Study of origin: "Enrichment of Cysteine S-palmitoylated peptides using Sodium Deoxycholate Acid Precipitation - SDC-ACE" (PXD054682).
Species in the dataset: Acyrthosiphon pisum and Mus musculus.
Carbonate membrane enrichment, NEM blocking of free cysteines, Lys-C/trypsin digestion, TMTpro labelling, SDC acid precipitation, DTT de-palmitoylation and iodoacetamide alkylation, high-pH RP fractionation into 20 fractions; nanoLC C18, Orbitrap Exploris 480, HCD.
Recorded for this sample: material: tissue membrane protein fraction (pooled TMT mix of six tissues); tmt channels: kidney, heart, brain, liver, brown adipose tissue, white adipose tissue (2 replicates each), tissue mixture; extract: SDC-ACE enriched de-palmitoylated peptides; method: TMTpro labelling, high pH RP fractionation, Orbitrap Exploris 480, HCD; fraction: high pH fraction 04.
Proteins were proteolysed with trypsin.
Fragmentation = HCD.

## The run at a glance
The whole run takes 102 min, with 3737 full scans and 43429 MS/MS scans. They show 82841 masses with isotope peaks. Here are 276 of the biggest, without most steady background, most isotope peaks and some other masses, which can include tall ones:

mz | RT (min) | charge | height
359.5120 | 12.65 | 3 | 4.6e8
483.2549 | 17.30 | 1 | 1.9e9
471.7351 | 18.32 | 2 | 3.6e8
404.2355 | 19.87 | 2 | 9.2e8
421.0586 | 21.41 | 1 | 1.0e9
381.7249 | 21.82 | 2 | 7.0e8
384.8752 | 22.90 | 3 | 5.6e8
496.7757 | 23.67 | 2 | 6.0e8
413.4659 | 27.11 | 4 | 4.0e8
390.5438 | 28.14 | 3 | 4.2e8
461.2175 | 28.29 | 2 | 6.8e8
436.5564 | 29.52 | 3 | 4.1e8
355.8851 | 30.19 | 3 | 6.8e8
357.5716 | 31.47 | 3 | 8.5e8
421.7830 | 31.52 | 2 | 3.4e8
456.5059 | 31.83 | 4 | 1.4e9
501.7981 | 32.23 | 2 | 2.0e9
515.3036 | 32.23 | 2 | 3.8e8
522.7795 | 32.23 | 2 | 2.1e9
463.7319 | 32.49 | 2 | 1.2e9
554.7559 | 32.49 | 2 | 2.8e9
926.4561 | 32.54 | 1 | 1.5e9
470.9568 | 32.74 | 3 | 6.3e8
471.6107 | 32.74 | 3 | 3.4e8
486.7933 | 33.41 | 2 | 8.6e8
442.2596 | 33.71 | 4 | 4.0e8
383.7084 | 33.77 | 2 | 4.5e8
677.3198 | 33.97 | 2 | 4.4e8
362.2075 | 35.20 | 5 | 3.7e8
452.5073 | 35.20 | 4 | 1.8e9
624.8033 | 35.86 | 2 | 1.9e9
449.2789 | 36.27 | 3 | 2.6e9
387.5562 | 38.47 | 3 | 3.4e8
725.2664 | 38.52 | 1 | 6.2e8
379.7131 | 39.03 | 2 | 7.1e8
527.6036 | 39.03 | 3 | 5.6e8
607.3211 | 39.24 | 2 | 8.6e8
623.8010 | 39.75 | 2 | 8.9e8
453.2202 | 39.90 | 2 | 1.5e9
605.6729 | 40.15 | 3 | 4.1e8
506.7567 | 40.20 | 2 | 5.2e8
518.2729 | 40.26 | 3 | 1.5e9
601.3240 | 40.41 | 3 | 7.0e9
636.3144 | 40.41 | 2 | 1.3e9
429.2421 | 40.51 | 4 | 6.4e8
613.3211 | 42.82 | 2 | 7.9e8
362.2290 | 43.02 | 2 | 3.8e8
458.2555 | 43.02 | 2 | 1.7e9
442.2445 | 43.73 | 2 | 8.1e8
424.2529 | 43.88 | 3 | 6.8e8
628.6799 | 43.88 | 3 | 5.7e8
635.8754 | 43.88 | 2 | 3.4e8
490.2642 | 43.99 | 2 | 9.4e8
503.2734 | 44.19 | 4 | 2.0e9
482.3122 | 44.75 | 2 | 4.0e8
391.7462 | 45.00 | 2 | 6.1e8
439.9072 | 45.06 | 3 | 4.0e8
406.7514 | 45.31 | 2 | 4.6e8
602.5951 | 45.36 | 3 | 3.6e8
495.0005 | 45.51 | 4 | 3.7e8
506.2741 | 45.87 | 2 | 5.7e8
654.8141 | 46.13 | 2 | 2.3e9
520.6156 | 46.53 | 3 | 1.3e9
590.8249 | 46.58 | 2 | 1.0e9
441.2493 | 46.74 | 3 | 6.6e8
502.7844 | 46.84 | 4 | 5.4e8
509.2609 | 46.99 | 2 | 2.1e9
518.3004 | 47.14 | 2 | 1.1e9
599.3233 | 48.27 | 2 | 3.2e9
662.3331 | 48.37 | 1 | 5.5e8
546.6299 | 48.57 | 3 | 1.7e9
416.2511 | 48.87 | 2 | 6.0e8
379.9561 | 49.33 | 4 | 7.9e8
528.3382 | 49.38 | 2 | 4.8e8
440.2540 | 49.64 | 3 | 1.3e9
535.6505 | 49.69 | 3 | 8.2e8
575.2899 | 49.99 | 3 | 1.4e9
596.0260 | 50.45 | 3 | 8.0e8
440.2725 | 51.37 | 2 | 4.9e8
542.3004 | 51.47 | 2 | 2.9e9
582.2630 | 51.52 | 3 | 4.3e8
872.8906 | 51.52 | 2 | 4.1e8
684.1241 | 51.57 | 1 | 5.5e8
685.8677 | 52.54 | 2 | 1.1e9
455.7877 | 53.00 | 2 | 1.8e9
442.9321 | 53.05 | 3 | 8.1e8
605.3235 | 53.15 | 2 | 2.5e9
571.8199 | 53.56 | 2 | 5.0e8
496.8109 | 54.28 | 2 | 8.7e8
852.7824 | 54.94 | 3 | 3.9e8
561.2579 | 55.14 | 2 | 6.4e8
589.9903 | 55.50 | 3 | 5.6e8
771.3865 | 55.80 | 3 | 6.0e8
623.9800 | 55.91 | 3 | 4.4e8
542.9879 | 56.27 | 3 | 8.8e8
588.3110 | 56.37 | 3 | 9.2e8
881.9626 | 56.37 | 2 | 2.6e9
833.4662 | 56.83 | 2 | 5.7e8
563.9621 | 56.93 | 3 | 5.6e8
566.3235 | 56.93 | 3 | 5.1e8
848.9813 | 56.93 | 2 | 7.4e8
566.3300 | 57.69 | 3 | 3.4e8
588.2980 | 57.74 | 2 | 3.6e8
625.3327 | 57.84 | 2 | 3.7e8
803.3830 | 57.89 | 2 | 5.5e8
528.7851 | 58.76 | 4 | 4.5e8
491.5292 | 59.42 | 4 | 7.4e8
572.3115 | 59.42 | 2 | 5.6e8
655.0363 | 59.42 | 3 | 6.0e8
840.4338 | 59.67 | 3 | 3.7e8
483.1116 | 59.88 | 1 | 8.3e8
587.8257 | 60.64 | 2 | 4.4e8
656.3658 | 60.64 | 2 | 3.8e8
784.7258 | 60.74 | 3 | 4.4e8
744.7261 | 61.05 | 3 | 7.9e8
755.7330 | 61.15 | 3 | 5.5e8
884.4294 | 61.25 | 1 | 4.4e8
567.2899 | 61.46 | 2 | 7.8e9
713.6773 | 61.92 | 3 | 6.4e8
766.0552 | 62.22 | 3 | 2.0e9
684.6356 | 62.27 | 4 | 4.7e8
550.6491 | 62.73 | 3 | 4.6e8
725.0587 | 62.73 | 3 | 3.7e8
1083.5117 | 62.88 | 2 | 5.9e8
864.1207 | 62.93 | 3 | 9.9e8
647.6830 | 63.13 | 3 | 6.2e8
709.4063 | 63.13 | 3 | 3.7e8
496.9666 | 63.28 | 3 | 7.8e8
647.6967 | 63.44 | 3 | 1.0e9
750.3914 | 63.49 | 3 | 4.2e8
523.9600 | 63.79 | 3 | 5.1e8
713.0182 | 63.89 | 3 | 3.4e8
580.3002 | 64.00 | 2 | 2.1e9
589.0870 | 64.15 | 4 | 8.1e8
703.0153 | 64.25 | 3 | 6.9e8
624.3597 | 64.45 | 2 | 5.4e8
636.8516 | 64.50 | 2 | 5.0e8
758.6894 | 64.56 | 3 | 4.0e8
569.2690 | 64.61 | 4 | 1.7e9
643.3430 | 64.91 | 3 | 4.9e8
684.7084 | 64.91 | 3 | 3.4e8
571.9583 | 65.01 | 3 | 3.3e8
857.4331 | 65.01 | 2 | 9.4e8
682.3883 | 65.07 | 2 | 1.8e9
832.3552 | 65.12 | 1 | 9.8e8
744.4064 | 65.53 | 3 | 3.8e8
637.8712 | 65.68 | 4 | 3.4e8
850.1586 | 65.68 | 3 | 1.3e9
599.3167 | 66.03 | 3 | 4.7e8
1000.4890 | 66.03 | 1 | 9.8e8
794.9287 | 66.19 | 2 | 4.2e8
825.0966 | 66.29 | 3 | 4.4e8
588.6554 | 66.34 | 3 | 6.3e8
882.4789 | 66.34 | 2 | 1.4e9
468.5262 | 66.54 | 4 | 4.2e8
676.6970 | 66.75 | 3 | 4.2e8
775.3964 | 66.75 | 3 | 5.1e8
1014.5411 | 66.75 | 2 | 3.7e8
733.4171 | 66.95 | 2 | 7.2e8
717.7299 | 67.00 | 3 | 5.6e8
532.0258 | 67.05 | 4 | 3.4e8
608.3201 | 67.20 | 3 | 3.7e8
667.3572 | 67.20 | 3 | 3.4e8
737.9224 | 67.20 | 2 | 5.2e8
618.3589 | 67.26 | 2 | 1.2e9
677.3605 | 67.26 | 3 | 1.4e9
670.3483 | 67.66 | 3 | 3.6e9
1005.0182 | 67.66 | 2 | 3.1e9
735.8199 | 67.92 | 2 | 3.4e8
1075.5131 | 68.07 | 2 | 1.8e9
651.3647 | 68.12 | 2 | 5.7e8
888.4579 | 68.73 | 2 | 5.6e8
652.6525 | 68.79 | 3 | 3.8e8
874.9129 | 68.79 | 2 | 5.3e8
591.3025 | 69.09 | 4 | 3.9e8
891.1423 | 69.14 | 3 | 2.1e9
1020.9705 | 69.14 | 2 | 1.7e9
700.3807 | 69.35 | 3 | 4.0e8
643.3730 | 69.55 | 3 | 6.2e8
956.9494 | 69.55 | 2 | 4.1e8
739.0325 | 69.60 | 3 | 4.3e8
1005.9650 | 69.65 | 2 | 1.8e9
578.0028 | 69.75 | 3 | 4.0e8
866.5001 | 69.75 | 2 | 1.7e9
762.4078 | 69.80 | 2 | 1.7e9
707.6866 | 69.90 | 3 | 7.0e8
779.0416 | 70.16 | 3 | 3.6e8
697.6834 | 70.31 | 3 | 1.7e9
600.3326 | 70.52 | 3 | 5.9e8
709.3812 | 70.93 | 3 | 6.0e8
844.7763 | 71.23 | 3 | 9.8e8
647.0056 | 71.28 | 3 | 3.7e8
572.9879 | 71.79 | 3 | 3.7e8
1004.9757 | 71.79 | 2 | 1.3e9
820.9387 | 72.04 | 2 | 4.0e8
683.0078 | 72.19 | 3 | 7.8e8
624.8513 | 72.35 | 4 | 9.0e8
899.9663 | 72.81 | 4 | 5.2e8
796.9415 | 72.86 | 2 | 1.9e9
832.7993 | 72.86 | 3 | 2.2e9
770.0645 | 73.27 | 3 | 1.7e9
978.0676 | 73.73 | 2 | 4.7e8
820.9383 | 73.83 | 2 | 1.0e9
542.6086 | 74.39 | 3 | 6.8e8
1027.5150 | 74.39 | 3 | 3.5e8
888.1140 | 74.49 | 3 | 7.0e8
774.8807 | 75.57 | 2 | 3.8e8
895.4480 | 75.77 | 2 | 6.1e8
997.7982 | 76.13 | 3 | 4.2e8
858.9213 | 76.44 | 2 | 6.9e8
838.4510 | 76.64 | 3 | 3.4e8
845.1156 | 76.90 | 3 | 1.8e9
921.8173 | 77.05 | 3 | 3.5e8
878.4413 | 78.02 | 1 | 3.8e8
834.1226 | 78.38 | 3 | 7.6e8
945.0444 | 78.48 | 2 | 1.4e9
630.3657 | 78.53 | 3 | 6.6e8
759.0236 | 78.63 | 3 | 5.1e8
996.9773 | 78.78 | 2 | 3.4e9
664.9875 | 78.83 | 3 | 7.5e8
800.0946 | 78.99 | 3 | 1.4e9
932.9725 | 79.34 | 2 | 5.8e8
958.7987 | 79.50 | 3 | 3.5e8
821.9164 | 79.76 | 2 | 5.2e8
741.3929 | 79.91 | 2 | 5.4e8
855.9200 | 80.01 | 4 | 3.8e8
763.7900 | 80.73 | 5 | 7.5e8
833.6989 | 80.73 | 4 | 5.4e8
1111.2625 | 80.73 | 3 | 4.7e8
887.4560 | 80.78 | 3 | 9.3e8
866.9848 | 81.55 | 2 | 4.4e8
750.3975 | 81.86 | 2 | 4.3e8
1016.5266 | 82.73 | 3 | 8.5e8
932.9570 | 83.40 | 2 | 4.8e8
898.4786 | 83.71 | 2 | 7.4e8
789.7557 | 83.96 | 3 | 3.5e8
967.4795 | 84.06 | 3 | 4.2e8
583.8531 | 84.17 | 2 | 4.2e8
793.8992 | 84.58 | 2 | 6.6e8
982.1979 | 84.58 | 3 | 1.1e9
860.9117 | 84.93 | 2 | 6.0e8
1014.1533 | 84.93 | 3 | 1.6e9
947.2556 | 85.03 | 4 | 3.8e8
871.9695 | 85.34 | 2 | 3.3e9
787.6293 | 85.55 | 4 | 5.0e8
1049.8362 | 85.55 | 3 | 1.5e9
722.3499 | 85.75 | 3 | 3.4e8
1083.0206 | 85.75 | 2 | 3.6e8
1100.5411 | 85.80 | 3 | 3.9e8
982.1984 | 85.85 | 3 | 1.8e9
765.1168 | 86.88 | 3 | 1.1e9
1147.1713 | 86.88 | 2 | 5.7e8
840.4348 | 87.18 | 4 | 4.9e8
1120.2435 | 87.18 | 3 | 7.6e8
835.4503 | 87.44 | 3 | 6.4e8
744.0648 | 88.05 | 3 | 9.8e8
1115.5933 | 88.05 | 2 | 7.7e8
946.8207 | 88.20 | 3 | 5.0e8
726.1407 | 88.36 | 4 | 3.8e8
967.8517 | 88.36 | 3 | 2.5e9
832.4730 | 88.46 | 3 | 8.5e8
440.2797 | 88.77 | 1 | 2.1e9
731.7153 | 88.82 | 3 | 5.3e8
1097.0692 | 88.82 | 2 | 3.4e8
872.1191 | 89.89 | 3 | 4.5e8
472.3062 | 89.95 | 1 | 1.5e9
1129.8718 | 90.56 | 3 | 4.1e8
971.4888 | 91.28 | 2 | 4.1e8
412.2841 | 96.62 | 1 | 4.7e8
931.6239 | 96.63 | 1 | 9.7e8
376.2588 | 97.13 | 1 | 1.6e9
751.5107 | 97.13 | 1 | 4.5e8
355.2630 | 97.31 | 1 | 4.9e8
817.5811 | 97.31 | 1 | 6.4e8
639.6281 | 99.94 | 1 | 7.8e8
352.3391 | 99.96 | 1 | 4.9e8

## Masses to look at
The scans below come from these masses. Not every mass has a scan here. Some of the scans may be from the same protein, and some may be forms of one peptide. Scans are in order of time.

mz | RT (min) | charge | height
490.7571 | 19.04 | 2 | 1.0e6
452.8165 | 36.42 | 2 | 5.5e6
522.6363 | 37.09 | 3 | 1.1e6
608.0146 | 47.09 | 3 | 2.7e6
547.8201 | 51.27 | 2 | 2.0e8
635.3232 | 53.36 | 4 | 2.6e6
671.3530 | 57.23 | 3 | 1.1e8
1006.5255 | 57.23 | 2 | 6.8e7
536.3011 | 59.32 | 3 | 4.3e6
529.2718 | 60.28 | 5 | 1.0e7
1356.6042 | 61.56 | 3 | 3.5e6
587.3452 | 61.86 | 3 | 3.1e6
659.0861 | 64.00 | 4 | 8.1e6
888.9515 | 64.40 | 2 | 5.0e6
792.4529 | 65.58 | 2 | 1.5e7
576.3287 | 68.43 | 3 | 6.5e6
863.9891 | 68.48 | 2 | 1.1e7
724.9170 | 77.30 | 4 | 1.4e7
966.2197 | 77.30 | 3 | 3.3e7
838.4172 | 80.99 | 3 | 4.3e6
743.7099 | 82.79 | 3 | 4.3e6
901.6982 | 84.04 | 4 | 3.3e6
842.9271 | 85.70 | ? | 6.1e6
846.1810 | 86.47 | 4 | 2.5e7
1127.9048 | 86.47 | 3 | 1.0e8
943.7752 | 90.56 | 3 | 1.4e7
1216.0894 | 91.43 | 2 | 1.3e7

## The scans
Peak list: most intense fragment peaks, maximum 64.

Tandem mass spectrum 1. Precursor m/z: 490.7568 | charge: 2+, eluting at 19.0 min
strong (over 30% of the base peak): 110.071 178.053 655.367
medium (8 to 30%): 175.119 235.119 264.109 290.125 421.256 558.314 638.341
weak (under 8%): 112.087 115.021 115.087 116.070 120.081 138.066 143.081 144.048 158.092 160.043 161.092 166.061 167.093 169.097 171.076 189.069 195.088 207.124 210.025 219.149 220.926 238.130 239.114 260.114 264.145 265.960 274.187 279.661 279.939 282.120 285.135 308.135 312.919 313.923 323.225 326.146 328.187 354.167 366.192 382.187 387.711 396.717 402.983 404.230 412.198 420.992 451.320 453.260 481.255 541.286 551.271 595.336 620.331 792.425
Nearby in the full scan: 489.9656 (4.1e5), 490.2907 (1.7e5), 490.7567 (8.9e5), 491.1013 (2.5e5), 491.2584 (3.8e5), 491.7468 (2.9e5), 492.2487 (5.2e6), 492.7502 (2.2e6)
Possible sequences:
- STHPHFVR - 0.99
Peaks accounted for: imm. H (110.071), imm. R-NH3 (112.087), imm. F (120.081), y1-NH3 (158.092), a2 (161.092), b2-H2O (171.076), y1 (175.119), internal-HP-CO (207.124), internal-HP (235.119), internal-TH (239.114), y2 (274.187), y4²⁺ (279.661), internal-HF (285.135), b3-H2O (308.135), b3 (326.146), y5²⁺ (328.187), b6²⁺ (354.167), internal-PHF (382.187), y6²⁺ (396.717), y3-NH3 (404.230), y3 (421.256), internal-PHFV (481.255), y4-NH3 (541.286), y4 (558.314), y5-NH3 (638.341), y5 (655.367), y6 (792.425)

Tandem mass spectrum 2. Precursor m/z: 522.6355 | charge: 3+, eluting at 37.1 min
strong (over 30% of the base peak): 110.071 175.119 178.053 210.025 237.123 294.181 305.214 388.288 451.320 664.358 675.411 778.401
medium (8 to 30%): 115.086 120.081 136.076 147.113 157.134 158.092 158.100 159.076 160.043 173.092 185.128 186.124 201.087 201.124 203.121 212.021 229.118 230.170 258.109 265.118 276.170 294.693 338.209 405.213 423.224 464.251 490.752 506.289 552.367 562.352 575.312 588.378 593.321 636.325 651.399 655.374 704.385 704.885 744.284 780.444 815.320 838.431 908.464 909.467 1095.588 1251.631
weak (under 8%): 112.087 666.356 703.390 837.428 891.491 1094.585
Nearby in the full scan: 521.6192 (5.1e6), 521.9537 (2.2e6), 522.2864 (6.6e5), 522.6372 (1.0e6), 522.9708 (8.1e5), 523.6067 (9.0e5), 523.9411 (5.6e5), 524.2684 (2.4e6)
Possible sequences:
- (tmtpro)-SNSANISHK(tmtpro) - 0.99
Peaks accounted for: imm. H (110.071), y2²⁺ (294.693), whole tag (305.214), y3²⁺ (338.209), y1 (451.320), b2 (506.289), b3-H2O (575.312), y2 (588.378), b3 (593.321), b4 (664.358), y3 (675.411), b5 (778.401), b6 (891.491)

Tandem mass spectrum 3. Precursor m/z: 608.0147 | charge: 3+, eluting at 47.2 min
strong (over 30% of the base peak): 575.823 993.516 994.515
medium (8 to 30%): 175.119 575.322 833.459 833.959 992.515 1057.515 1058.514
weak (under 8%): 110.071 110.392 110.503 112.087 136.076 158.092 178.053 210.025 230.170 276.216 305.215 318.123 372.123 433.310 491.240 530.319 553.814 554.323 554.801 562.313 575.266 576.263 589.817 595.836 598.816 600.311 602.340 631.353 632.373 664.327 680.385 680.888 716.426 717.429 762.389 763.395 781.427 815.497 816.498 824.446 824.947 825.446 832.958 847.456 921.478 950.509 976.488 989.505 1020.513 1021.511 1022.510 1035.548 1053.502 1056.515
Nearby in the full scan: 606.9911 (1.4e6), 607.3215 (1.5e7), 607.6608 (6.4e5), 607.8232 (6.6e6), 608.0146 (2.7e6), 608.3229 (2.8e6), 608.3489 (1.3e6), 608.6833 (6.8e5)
Possible sequences:
- RAAAK(tmtpro)C(cam)LDAVVSTR - 0.75
Peaks accounted for: imm. R-NH3 (112.087), y1-NH3 (158.092), y1 (175.119), whole tag (305.215), b8²⁺ (595.836), parent-NH3³⁺ (602.340), b9²⁺ (631.353), y6 (632.373), b10²⁺ (680.888), y13-NH3²⁺ (824.947), y13-NH3²⁺ M+1 (825.446), y9 (1020.513)

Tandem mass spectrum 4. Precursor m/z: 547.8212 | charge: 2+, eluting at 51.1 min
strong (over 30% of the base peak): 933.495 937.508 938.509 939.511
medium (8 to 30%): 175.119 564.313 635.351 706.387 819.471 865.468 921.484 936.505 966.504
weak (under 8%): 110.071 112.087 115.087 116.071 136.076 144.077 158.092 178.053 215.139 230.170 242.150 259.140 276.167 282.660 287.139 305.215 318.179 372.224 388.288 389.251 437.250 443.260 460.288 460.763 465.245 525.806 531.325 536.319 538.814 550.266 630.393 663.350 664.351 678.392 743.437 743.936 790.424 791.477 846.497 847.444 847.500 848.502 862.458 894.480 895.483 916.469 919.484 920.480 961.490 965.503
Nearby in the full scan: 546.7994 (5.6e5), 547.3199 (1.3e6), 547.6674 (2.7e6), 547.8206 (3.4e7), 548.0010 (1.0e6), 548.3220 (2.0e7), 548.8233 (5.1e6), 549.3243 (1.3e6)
Possible sequences:
- (tmtpro)-C(cam)VAALTR - 0.99
Peaks accounted for: imm. R-NH3 (112.087), y1-NH3 (158.092), y1 (175.119), internal-VAA (242.150), y2-NH3 (259.140), y2 (276.167), whole tag (305.215), y3-NH3 (372.224), y3 (389.251), a1 (437.250), y4-NH3 (443.260), y4 (460.288), b1 (465.245), y5 (531.325), a2 (536.319), parent-H2O²⁺ (538.814), b2 (564.313), y6 (630.393), b3 (635.351), a4 (678.392), b4 (706.387), a5 (791.477), b5 (819.471)

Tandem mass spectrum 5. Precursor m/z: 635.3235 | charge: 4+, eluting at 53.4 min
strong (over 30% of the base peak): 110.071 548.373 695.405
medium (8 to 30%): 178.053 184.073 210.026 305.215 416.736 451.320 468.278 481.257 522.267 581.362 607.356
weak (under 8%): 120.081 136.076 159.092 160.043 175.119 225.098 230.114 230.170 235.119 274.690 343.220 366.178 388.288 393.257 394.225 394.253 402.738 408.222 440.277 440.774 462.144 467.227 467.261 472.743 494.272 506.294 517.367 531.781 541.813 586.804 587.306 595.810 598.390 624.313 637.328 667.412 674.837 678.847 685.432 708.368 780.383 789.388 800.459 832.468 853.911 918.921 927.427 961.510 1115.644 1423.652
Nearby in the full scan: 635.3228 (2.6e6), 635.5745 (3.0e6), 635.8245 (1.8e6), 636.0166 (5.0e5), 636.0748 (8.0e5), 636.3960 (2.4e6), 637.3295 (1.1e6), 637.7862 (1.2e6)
Possible sequences:
- (tmtpro)-YINHETQTTC(cam)WDHPK(tmtpro) - 0.99
Peaks accounted for: imm. H (110.071), imm. Y (136.076), imm. W (159.092), internal-TQ (230.114), internal-HP (235.119), y2²⁺ (274.690), whole tag (305.215), y3²⁺ (343.220), b4-NH3²⁺ (408.222), b4²⁺ (416.736), y1 (451.320), internal-C(cam)WD (462.144), b1 (468.278), b5-NH3²⁺ (472.743), b5²⁺ (481.257), b6²⁺ (531.781), y2 (548.373), b2 (581.362), b7-H2O²⁺ (586.804), b7-H2O²⁺ M+1 (587.306), b7²⁺ (595.810), y7²⁺ (624.313), b8-H2O²⁺ (637.328), a3 (667.412), y8²⁺ (674.837), y3 (685.432), b3 (695.405), y10-H2O²⁺ (780.383), y10²⁺ (789.388), y4 (800.459), b4 (832.468), y11²⁺ (853.911), b12-NH3²⁺ (918.921), b12²⁺ (927.427), b5 (961.510)

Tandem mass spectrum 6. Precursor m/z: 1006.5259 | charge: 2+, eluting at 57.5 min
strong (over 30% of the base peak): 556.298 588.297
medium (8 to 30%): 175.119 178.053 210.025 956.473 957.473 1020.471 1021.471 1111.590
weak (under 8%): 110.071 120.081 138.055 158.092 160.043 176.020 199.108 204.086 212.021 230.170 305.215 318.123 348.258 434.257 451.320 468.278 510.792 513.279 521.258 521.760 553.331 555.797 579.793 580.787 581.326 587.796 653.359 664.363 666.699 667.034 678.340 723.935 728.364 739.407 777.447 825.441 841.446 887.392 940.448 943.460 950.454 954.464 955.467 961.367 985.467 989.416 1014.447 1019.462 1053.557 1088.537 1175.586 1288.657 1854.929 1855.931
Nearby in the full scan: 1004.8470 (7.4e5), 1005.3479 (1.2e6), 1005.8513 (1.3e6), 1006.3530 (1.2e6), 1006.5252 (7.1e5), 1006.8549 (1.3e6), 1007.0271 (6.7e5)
Possible sequences:
- (tmtpro)-YGQATVEGYC(cam)QK(tmtpro) - 0.90
Peaks accounted for: whole tag (305.215), y1 (451.320), b1 (468.278), b3 (653.359), y3 (739.407), b5 (825.441), b7 (1053.557), y6 (1088.537), y8 (1288.657)

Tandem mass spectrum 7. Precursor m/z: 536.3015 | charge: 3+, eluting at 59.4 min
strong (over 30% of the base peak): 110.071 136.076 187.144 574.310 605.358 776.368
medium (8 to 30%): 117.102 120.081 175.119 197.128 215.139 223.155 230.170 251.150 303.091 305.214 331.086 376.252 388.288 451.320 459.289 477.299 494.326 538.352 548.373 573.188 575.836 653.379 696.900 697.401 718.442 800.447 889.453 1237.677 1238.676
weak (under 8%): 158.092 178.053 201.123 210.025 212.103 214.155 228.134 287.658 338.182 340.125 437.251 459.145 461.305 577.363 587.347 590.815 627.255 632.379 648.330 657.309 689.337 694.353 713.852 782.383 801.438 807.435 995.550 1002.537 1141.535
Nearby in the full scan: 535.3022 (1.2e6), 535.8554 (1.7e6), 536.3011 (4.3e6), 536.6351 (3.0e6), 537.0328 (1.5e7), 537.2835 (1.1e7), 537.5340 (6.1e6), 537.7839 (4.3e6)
Possible sequences:
- (tmtpro)-ATQILSDHVYR - 0.99
Peaks accounted for: imm. H (110.071), imm. Y (136.076), y1-NH3 (158.092), y1 (175.119), internal-LS (201.123), y4²⁺ (287.658), whole tag (305.214), y2 (338.182), internal-SDH (340.125), b1 (376.252), y3 (437.251), b2-H2O (459.289), b2 (477.299), y4 (574.310), a3 (577.363), b3-H2O (587.347), b3 (605.358), y5 (689.337), b4 (718.442), y6 (776.368), y7 (889.453), y8 (1002.537)

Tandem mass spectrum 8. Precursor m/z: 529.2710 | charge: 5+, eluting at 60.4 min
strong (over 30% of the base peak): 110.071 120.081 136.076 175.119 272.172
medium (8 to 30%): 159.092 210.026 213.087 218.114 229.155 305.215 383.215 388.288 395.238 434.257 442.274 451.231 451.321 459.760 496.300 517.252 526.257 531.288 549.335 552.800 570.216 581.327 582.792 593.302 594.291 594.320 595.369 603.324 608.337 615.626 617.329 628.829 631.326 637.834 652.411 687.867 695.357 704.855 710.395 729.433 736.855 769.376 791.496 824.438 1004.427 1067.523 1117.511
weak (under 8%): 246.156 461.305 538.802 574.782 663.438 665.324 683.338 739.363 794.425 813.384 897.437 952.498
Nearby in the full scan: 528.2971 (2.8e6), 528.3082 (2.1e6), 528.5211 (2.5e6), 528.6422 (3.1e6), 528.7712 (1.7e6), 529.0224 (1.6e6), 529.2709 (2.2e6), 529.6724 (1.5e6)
Possible sequences:
- (tmtpro)-HPLHEWTC(cam)LPDQNDVIHAR - 0.99
Peaks accounted for: imm. H (110.071), imm. W (159.092), y1 (175.119), y2 (246.156), whole tag (305.215), y3 (383.215), b4²⁺ (395.238), b1 (442.274), b5²⁺ (459.760), y4 (496.300), b6²⁺ (552.800), internal-PDQND (570.216), y10²⁺ (582.792), b7-H2O²⁺ (594.320), y5 (595.369), b7²⁺ (603.324), b3 (652.411), b8²⁺ (683.338), y6 (710.395), y7 (824.438), y8 (952.498), y9 (1067.523)

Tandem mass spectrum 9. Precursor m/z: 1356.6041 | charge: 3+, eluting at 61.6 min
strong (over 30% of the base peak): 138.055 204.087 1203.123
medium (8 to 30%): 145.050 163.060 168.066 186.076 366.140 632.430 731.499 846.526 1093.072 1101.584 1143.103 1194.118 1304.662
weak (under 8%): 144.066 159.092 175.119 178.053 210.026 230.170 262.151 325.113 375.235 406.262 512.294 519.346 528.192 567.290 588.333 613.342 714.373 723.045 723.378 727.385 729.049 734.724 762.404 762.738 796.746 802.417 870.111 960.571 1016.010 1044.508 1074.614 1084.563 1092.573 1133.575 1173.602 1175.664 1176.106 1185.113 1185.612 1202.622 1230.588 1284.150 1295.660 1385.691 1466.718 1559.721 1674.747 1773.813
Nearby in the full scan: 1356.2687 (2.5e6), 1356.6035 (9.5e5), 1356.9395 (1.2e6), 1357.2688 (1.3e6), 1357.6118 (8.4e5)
Possible sequences: unassigned

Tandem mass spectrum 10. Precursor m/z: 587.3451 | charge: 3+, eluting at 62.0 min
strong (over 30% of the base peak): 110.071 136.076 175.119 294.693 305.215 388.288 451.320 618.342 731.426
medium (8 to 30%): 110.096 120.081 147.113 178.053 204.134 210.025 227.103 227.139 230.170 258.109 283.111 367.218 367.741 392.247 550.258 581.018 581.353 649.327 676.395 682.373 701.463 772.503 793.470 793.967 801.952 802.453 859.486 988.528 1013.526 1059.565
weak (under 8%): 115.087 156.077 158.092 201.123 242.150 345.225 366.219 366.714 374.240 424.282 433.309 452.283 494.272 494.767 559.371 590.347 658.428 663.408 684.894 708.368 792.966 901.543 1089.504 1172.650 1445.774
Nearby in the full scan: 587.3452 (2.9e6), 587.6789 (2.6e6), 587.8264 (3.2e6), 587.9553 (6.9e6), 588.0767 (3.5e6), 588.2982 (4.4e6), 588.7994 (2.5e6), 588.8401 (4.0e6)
Possible sequences:
- (tmtpro)-SPEIQEALHK(tmtpro) - 0.99
Peaks accounted for: imm. H (110.071), internal-PE (227.103), internal-IQ (242.150), internal-QE (258.109), y2²⁺ (294.693), whole tag (305.215), b1 (392.247), y1-H2O (433.309), y1 (451.320), a3 (590.347), b3 (618.342), y9²⁺ (684.894), y3 (701.463), b4 (731.426), y4 (772.503), b5 (859.486), y5 (901.543), b6 (988.528), b7 (1059.565), b8 (1172.650)

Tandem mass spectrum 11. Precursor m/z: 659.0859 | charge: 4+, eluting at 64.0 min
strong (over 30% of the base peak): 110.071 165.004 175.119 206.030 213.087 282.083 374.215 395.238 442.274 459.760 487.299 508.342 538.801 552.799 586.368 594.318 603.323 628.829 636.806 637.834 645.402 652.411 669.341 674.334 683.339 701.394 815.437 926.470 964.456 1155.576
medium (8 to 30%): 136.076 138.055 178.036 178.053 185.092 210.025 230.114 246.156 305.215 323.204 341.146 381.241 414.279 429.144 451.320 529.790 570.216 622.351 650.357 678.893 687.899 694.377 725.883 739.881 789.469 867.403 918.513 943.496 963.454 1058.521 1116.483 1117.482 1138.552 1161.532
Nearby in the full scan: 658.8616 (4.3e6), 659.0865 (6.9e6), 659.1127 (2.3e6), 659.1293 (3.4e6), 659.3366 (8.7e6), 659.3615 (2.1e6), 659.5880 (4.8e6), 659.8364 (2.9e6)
Possible sequences:
- (tmtpro)-HPLHEWTC(cam)LPDQNDVIQAR - 0.99
Peaks accounted for: imm. H (110.071), y1 (175.119), internal-PD-CO (185.092), internal-PD (213.087), y2 (246.156), whole tag (305.215), internal-PDQ (341.146), y3 (374.215), b4²⁺ (395.238), a1 (414.279), b1 (442.274), b5²⁺ (459.760), y4 (487.299), b6²⁺ (552.799), internal-PDQND (570.216), y5 (586.368), b7-H2O²⁺ (594.318), b7²⁺ (603.323), b3 (652.411), b8-H2O²⁺ (674.334), b8²⁺ (683.339), y6 (701.394), b9²⁺ (739.881), b4 (789.469), y7 (815.437), b5 (918.513), y8-NH3 (926.470), y8 (943.496), y9 (1058.521), y10-NH3 (1138.552), y10 (1155.576)

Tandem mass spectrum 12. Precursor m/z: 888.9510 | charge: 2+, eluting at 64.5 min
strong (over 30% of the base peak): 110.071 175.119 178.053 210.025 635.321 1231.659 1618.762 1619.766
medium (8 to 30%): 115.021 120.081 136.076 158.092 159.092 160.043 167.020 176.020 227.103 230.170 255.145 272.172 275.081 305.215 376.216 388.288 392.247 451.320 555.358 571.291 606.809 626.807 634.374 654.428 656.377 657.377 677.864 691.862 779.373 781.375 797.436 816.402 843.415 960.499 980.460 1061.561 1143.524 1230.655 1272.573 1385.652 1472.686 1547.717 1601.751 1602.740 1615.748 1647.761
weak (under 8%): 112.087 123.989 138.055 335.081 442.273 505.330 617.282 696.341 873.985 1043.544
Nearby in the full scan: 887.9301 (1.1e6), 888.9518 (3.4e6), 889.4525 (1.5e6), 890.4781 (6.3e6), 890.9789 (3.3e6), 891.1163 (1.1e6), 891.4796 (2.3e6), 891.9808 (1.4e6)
Possible sequences:
- (tmtpro)-SLEYYTVAC(cam)NPR - 0.99
Peaks accounted for: imm. R-NH3 (112.087), imm. Y (136.076), y1-NH3 (158.092), y1 (175.119), y2-NH3 (255.145), y2 (272.172), whole tag (305.215), b1 (392.247), b2 (505.330), y5 (617.282), b3 (634.374), b4 (797.436), b5 (960.499), y8 (980.460), b6-H2O (1043.544), y9 (1143.524), b8 (1231.659), y10 (1272.573), y11 (1385.652)

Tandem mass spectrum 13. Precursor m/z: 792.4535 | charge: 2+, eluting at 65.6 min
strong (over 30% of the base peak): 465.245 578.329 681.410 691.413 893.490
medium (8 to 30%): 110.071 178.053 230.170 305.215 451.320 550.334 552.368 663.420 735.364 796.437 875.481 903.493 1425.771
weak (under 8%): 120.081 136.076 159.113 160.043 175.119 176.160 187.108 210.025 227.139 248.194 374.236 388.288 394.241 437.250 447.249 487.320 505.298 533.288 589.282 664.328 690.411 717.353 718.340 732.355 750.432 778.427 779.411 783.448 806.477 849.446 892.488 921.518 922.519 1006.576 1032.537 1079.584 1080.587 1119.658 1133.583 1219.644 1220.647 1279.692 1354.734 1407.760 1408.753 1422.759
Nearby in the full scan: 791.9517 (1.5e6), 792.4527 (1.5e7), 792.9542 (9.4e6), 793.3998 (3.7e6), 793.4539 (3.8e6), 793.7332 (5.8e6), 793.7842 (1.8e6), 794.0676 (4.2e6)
Possible sequences:
- (tmtpro)-C(cam)IIPN(deam)ETK(tmtpro) - 0.50
- (tmtpro)-C(cam)LIPN(deam)ETK(tmtpro) - 0.50
Leucine and isoleucine cannot be told apart here.
Peaks accounted for (best match): whole tag (305.215), a1 (437.250), y5²⁺ (447.249), y1 (451.320), b1 (465.245), a2 (550.334), y2 (552.368), b2 (578.329), a3 (663.420), y3 (681.410), b3 (691.413), y4-H2O (778.427), y4-NH3 (779.411), parent-H2O²⁺ (783.448), y4 (796.437), y5-H2O (875.481), y5 (893.490), b5 (903.493), y6 (1006.576), b6 (1032.537), y7 (1119.658), b7 (1133.583)

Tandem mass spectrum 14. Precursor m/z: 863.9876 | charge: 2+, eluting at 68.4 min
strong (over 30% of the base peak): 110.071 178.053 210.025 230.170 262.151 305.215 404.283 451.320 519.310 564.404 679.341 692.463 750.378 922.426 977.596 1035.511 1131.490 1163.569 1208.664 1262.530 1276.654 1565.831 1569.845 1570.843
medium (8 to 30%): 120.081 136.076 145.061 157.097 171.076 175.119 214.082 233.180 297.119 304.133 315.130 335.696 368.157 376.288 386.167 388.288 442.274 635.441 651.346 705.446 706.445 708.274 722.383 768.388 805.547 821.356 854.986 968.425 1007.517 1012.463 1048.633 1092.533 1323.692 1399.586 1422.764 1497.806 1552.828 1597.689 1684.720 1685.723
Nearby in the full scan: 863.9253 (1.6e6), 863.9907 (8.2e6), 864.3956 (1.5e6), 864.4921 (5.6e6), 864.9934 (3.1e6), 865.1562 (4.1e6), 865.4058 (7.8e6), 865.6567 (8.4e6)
Possible sequences:
- (tmtpro)-VDC(cam)AN(deam)GIGALK(tmtpro) - 0.70
Peaks accounted for: whole tag (305.215), a1 (376.288), b1 (404.283), y1 (451.320), b2 (519.310), y2 (564.404), y3 (635.441), a3 (651.346), b3 (679.341), y4 (692.463), a4 (722.383), b4 (750.378), y5 (805.547), parent-H2O²⁺ (854.986), b6 (922.426), y7 (977.596), a7 (1007.517), b7 (1035.511), y8 (1048.633), b8 (1092.533), b9 (1163.569), y9 (1208.664), b10 (1276.654), y10 (1323.692)

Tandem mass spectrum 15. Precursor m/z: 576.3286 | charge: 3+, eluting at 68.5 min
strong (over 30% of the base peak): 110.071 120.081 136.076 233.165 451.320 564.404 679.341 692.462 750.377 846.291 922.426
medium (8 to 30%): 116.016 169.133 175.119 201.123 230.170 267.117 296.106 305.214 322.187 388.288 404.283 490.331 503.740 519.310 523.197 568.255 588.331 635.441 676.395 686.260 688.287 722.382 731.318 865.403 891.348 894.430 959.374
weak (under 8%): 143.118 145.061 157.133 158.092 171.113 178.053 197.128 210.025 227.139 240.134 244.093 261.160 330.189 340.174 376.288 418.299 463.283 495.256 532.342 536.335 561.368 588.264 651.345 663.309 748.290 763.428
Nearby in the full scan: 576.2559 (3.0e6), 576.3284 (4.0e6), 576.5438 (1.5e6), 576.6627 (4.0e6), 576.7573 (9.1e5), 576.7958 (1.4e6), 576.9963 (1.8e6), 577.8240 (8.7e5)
Possible sequences:
- (tmtpro)-VDC(cam)AN(deam)GIGALK(tmtpro) - 0.99
Peaks accounted for: internal-AN(deam)G (244.093), whole tag (305.214), a1 (376.288), b1 (404.283), y1 (451.320), b2 (519.310), y2 (564.404), y3 (635.441), a3 (651.345), b3 (679.341), y4 (692.462), a4 (722.382), b4 (750.377), b5 (865.403), a6 (894.430), b6 (922.426)

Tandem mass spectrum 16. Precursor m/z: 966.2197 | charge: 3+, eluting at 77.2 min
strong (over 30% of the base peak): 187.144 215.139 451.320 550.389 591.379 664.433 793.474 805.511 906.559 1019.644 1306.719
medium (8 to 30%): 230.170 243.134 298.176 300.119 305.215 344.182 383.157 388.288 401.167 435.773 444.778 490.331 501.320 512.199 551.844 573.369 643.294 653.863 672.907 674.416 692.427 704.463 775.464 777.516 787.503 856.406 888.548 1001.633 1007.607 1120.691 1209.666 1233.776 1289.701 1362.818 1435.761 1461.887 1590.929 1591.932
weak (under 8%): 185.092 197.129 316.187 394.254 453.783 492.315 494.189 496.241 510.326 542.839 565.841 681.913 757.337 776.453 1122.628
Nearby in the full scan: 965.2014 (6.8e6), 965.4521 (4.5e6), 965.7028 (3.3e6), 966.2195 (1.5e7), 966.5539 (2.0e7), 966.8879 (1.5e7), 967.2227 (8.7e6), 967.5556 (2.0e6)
Possible sequences:
- TLTGK(tmtpro)TITLEVEPSDTIENVK(tmtpro) - 0.98
Peaks accounted for: internal-PS (185.092), a2 (187.144), b2-H2O (197.129), b2 (215.139), internal-LE (243.134), b3-H2O (298.176), internal-PSD (300.119), whole tag (305.215), b3 (316.187), internal-TLE (344.182), b5-H2O²⁺ (394.254), internal-PSDT (401.167), b6-H2O²⁺ (444.778), y1 (451.320), b6²⁺ (453.783), internal-GK(tmtpro) (490.331), b7-H2O²⁺ (501.320), b7²⁺ (510.326), y2 (550.389), b8-H2O²⁺ (551.844), internal-TGK(tmtpro)-H2O (573.369), internal-TGK(tmtpro) (591.379), internal-PSDTIE (643.294), y9²⁺ (653.863), y3 (664.433), b10-H2O²⁺ (672.907), b10²⁺ (681.913), internal-TGK(tmtpro)T (692.427), internal-LTGK(tmtpro) (704.463), y4-H2O (775.464), y4-NH3 (776.453), a5 (777.516), b5-H2O (787.503), y4 (793.474), b5 (805.511), b6-H2O (888.548), b6 (906.559), b7-H2O (1001.633), y6 (1007.607), b7 (1019.644), b8 (1120.691), y7 (1122.628), y8 (1209.666), b9 (1233.776), y9-NH3 (1289.701), y9 (1306.719), b10 (1362.818), y10 (1435.761), b11 (1461.887), b12 (1590.929), b12 M+1 (1591.932)

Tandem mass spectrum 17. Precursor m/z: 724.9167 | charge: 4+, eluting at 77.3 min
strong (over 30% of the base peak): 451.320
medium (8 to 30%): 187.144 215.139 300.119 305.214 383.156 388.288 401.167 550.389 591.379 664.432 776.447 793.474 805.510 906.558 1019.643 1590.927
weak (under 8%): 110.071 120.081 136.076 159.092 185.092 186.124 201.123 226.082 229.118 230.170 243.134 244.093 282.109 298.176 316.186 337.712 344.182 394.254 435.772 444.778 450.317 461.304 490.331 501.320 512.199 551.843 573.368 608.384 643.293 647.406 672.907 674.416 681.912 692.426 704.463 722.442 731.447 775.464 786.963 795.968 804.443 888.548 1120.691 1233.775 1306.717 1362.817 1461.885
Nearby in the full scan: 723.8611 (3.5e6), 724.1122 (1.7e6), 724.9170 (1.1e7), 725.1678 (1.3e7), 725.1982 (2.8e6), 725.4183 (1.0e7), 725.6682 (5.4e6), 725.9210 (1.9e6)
The same neutral mass as scan 16, at another charge and at about the same time. Recurring here: scan 16's b10²⁺, b11, b12, y1, y2, y3, y4 and y9.
Possible sequences:
- TLTGK(tmtpro)TITLEVEPSDTIENVK(tmtpro) - 0.99
Peaks accounted for: internal-PS (185.092), a2 (187.144), internal-EV-CO (201.123), b2 (215.139), internal-EN-H2O (226.082), internal-EV (229.118), internal-LE (243.134), internal-EN (244.093), internal-PSD-H2O (282.109), b3-H2O (298.176), internal-PSD (300.119), whole tag (305.214), b3 (316.186), internal-TLE (344.182), b5-H2O²⁺ (394.254), internal-PSDT (401.167), b6-H2O²⁺ (444.778), y1 (451.320), internal-GK(tmtpro) (490.331), b7-H2O²⁺ (501.320), y2 (550.389), b8-H2O²⁺ (551.843), internal-TGK(tmtpro)-H2O (573.368), internal-TGK(tmtpro) (591.379), b9-H2O²⁺ (608.384), internal-PSDTIE (643.293), y3-NH3 (647.406), y3 (664.432), b10-H2O²⁺ (672.907), b10²⁺ (681.912), internal-TGK(tmtpro)T (692.426), internal-LTGK(tmtpro) (704.463), b11-H2O²⁺ (722.442), b11²⁺ (731.447), y4-H2O (775.464), y4-NH3 (776.447), b12-H2O²⁺ (786.963), y4 (793.474), b12²⁺ (795.968), b5 (805.510), b6-H2O (888.548), b6 (906.558), b7 (1019.643), b8 (1120.691), b9 (1233.775), y9 (1306.717), b10 (1362.817), b11 (1461.885), b12 (1590.927)

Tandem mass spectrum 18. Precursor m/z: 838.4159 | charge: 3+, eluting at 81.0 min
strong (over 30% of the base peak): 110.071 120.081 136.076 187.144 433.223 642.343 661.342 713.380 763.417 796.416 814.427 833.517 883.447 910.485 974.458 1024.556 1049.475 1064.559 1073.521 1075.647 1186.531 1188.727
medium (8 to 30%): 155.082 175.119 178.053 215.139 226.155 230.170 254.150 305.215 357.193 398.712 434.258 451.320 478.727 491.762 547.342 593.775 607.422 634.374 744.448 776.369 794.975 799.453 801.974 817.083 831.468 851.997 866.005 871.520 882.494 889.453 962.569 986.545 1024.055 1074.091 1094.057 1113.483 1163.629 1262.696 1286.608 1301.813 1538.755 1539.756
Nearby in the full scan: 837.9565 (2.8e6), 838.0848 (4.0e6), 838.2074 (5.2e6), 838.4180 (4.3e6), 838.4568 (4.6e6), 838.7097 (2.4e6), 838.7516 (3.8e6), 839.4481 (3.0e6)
Possible sequences:
- (tmtpro)-EISEFPGVVHC(cam)LDFQQM(ox)R as its M+1 isotope - 0.99
Peaks accounted for: imm. H (110.071), imm. F (120.081), y1 (175.119), internal-PGV (254.150), whole tag (305.215), b1 (434.258), b2 (547.342), b3 (634.374), y5-CH4SO (661.342), b4 (763.417), y6-CH4SO (776.369), a5 (882.494), y7-CH4SO (889.453), b5 (910.485), b7 (1064.559), y8 (1113.483), b8 (1163.629), b9 (1262.696), y13-CH4SO (1538.755), y13-CH4SO M+1 (1539.756)

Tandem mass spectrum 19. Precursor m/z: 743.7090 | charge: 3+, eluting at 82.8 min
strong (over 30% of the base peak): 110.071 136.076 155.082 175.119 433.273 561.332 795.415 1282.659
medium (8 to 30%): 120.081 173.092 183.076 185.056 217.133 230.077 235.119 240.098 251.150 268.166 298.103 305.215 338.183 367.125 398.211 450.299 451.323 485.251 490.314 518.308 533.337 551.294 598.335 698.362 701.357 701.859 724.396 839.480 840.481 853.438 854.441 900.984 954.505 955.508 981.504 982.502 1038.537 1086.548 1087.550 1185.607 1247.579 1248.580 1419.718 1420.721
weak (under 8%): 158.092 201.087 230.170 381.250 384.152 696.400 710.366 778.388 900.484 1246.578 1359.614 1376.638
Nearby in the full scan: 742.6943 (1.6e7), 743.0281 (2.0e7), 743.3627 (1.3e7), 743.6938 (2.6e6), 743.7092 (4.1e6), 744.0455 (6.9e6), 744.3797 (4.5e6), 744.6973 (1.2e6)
Possible sequences:
- EADNPGILHPFGSVPFGYGVR - 0.99
Peaks accounted for: imm. H (110.071), imm. F (120.081), imm. Y (136.076), internal-PG (155.082), y1-NH3 (158.092), a2 (173.092), y1 (175.119), b2-H2O (183.076), b2 (201.087), internal-DN (230.077), internal-HP (235.119), internal-LH (251.150), internal-PGI (268.166), b3-H2O (298.103), internal-PGIL (381.250), internal-DNPG (384.152), y7²⁺ (398.211), internal-PGILH (518.308), y5 (551.294), y6 (698.362), y13-H2O²⁺ (701.357), y13-H2O²⁺ M+1 (701.859), y13²⁺ (710.366), y7-NH3 (778.388), y7 (795.415), y17²⁺ (900.484), y17²⁺ M+1 (900.984), y10 (1038.537), y11 (1185.607), y12 (1282.659), y13 (1419.718), y13 M+1 (1420.721)

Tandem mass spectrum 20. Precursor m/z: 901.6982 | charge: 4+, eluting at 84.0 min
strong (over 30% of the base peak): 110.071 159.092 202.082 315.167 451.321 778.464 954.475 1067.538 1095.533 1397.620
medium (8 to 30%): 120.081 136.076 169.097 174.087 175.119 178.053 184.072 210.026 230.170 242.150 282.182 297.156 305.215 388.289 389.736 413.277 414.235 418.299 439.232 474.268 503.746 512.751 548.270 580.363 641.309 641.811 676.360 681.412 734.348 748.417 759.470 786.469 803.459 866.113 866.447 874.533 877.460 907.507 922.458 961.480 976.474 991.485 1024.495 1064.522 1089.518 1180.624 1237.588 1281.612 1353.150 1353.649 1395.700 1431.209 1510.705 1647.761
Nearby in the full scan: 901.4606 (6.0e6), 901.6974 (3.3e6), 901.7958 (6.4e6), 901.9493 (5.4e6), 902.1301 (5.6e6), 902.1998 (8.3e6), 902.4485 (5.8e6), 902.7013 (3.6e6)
Possible sequences:
- NSIVNSQPPEK(tmtpro)QQAMHLC(cam)FENLMEGIER - 0.90
Peaks accounted for: imm. H (110.071), imm. F (120.081), a2 (174.087), y1 (175.119), b2-H2O (184.072), b2 (202.082), b3-H2O (297.156), whole tag (305.215), b3 (315.167), b4 (414.235), y4 (474.268), y6 (734.348), y21³⁺ (954.475), y8 (961.480), y10 (1237.588), y11 (1397.620), y21²⁺ (1431.209), y12 (1510.705), y13 (1647.761)

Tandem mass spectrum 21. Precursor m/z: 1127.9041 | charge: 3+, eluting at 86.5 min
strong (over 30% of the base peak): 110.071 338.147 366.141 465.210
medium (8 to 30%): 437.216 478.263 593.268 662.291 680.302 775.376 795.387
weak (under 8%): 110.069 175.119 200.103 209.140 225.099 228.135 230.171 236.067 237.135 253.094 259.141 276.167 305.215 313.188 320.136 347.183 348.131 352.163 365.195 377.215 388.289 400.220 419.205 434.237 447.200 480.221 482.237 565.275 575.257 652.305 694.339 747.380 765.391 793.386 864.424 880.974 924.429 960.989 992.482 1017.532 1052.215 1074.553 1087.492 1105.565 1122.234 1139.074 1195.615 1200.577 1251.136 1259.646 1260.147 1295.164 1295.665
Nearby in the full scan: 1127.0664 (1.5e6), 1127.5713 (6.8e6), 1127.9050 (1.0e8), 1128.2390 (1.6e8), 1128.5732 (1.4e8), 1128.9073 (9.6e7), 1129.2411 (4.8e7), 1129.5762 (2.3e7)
Possible sequences:
- (ac)-ADHVQSLAQLENLC(cam)K(tmtpro)QLYETTDTTTR - 0.99
Peaks accounted for: imm. H (110.071), y1 (175.119), internal-AQ (200.103), internal-HV-CO (209.140), internal-DH-CO (225.099), internal-VQ (228.135), internal-HV (237.135), internal-DH (253.094), y2-NH3 (259.141), y2 (276.167), whole tag (305.215), internal-LAQ (313.188), a3 (338.147), b3-H2O (348.131), internal-DHV (352.163), internal-HVQ (365.195), b3 (366.141), y3 (377.215), internal-QSLA (400.220), a4 (437.216), b4-H2O (447.200), b4 (465.210), y4 (478.263), internal-DHVQ (480.221), a5 (565.275), b5-H2O (575.257), b5 (593.268), a6 (652.305), b6-H2O (662.291), b6 (680.302), y6 (694.339), a7 (765.391), b7-H2O (775.376), b7 (793.386), y7 (795.387), b8 (864.424), y12²⁺ (880.974), y8 (924.429), y13²⁺ (960.989), b9 (992.482), y14²⁺ (1017.532), y15²⁺ (1074.553), y9 (1087.492), b10 (1105.565), parent-NH3³⁺ (1122.234), y16²⁺ (1139.074), y17²⁺ (1195.615), y10 (1200.577), y18-NH3²⁺ (1251.136), y18²⁺ (1259.646), y18²⁺ M+1 (1260.147), y19²⁺ (1295.164), y19²⁺ M+1 (1295.665)

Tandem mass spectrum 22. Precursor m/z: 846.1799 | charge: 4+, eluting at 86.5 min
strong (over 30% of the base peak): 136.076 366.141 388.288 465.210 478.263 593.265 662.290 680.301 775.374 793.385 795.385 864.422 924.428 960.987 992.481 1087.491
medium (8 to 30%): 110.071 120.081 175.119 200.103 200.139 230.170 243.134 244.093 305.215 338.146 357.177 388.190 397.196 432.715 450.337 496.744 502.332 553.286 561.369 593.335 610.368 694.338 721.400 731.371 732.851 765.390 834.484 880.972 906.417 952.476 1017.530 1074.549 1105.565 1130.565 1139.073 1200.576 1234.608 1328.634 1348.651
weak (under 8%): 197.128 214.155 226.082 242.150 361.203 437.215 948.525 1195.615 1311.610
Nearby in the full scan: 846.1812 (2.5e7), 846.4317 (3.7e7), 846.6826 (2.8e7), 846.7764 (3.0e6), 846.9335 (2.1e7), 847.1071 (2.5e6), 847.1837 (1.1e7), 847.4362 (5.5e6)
Same neutral mass as scan 21, in a different charge state and at about the same time. Recurring here: scan 21's y9, y10, y12²⁺, y13²⁺, y14²⁺, y15²⁺, y16²⁺ and y17²⁺.
Possible sequences:
- (ac)-ADHVQSLAQLENLC(cam)K(tmtpro)QLYETTDTTTR - 0.99
Peaks accounted for: imm. H (110.071), imm. Y (136.076), y1 (175.119), internal-AQ (200.103), internal-QL-CO (214.155), internal-EN-H2O (226.082), internal-QL (242.150), internal-LE (243.134), internal-EN (244.093), whole tag (305.215), a3 (338.146), internal-LEN (357.177), b3 (366.141), b7-H2O²⁺ (388.190), b7²⁺ (397.196), b8²⁺ (432.715), a4 (437.215), b4 (465.210), y4 (478.263), b9²⁺ (496.744), b10²⁺ (553.286), internal-K(tmtpro)Q (561.369), b5 (593.265), b6-H2O (662.290), b6 (680.301), y6 (694.338), internal-C(cam)K(tmtpro)Q (721.400), b13²⁺ (731.371), a7 (765.390), b7-H2O (775.374), b7 (793.385), y7 (795.385), internal-LC(cam)K(tmtpro)Q (834.484), b8 (864.422), y12²⁺ (880.972), y8-H2O (906.417), y8 (924.428), y13-NH3²⁺ (952.476), y13²⁺ (960.987), b9 (992.481), y14²⁺ (1017.530), y15²⁺ (1074.549), y9 (1087.491), b10 (1105.565), y16-NH3²⁺ (1130.565), y16²⁺ (1139.073), y17²⁺ (1195.615), y10 (1200.576), b11 (1234.608), y11-NH3 (1311.610), y11 (1328.634), b12 (1348.651)

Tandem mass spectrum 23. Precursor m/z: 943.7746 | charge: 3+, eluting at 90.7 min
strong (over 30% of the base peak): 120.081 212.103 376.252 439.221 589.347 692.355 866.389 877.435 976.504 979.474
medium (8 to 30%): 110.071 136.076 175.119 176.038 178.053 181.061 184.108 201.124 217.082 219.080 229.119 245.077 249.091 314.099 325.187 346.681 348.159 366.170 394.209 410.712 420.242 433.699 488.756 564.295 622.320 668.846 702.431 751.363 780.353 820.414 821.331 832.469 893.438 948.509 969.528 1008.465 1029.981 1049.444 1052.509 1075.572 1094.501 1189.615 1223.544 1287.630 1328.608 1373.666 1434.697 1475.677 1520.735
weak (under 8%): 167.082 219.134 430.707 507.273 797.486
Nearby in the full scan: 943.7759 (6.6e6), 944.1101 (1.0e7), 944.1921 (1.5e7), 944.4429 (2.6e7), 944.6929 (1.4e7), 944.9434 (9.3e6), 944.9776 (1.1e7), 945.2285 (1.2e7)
Possible sequences:
- (tmtpro)-DSGQQGVVNFSYDDFIQC(cam)VM(ox)TV - 0.99
Peaks accounted for: imm. F (120.081), imm. Y (136.076), y2-H2O (201.124), y2 (219.134), y3-H2O (348.159), y3 (366.170), b1 (420.242), b2 (507.273), b3 (564.295), b4 (692.355), b5 (820.414), b6 (877.435), a7 (948.509), b7 (976.504), b8 (1075.572), b9 (1189.615)

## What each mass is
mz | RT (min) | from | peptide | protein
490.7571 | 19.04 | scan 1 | STHPHFVR | Myh7 (or a close relative)
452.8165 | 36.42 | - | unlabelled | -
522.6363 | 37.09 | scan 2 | (tmtpro)-SNSANISHK(tmtpro) | Neb
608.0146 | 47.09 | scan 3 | RAAAK(tmtpro)C(cam)LDAVVSTR (uncertain) | Cand1, if the peptide is right
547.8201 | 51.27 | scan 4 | (tmtpro)-C(cam)VAALTR | Cand1
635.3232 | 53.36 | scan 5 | (tmtpro)-YINHETQTTC(cam)WDHPK(tmtpro) | Dmd
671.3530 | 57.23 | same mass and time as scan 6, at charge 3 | (tmtpro)-YGQATVEGYC(cam)QK(tmtpro) | Pgm3
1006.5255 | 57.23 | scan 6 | (tmtpro)-YGQATVEGYC(cam)QK(tmtpro) | Pgm3
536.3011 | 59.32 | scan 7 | (tmtpro)-ATQILSDHVYR | Neb
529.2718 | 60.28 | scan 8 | (tmtpro)-HPLHEWTC(cam)LPDQNDVIHAR | Neb
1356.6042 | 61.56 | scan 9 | unlabelled | -
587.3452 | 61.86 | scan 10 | (tmtpro)-SPEIQEALHK(tmtpro) | Cyp27a1
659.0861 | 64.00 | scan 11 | (tmtpro)-HPLHEWTC(cam)LPDQNDVIQAR | Neb
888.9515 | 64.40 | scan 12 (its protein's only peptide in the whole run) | (tmtpro)-SLEYYTVAC(cam)NPR | Ear2 (rests on one peptide)
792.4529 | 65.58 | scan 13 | (tmtpro)-C(cam)IIPN(deam)ETK(tmtpro) (I or L uncertain) | Myh7 (or a close relative)
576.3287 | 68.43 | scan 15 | (tmtpro)-VDC(cam)AN(deam)GIGALK(tmtpro) | Pgm3
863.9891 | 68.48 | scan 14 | (tmtpro)-VDC(cam)AN(deam)GIGALK(tmtpro) (uncertain) | Pgm3, if the peptide is right
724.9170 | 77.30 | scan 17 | TLTGK(tmtpro)TITLEVEPSDTIENVK(tmtpro) | Rps27a (or a close relative)
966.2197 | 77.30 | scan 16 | TLTGK(tmtpro)TITLEVEPSDTIENVK(tmtpro) | Rps27a (or a close relative)
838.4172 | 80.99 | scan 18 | (tmtpro)-EISEFPGVVHC(cam)LDFQQM(ox)R as its M+1 isotope | Neb
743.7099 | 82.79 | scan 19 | EADNPGILHPFGSVPFGYGVR | Cyp27a1
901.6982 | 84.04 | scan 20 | NSIVNSQPPEK(tmtpro)QQAMHLC(cam)FENLMEGIER | Xpo7
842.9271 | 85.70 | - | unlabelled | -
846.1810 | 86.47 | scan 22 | (ac)-ADHVQSLAQLENLC(cam)K(tmtpro)QLYETTDTTTR | Xpo7
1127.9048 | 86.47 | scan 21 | (ac)-ADHVQSLAQLENLC(cam)K(tmtpro)QLYETTDTTTR | Xpo7
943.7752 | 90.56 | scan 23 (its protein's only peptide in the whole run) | (tmtpro)-DSGQQGVVNFSYDDFIQC(cam)VM(ox)TV | Sri (rests on one peptide)
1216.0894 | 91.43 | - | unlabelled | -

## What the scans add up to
- Scans 1 and 13: 2 peptides of Myosin-7 (Myh7, Q91Z83). These scans cover residues 664-679 of its 1935 residues. Each could also come from a close relative.
- Scans 2, 7, 8, 11 and 18: 5 peptides of Nebulin (Neb, A0A571BF58). These scans cover residues 2676-2686, 3107-3125, 3593-3611, 3958-3966 and 5235-5252 of its 7523 residues.
- Scans 6 and 15: 2 peptides of Phosphoacetylglucosamine mutase (Pgm3, Q9CYR6). These scans cover residues 175-186 and 210-220 of its 542 residues. Scan 14 may belong here too.
- Scans 10 and 19: 2 peptides of Sterol 26-hydroxylase, mitochondrial (Cyp27a1, Q9DBG1). These scans cover residues 356-365 and 457-477 of its 533 residues.
- Scans 20, 21 and 22: 2 peptides of Exportin-7 (Xpo7, Q9EPK7). These scans cover residues 2-27 and 1021-1048 of its 1087 residues.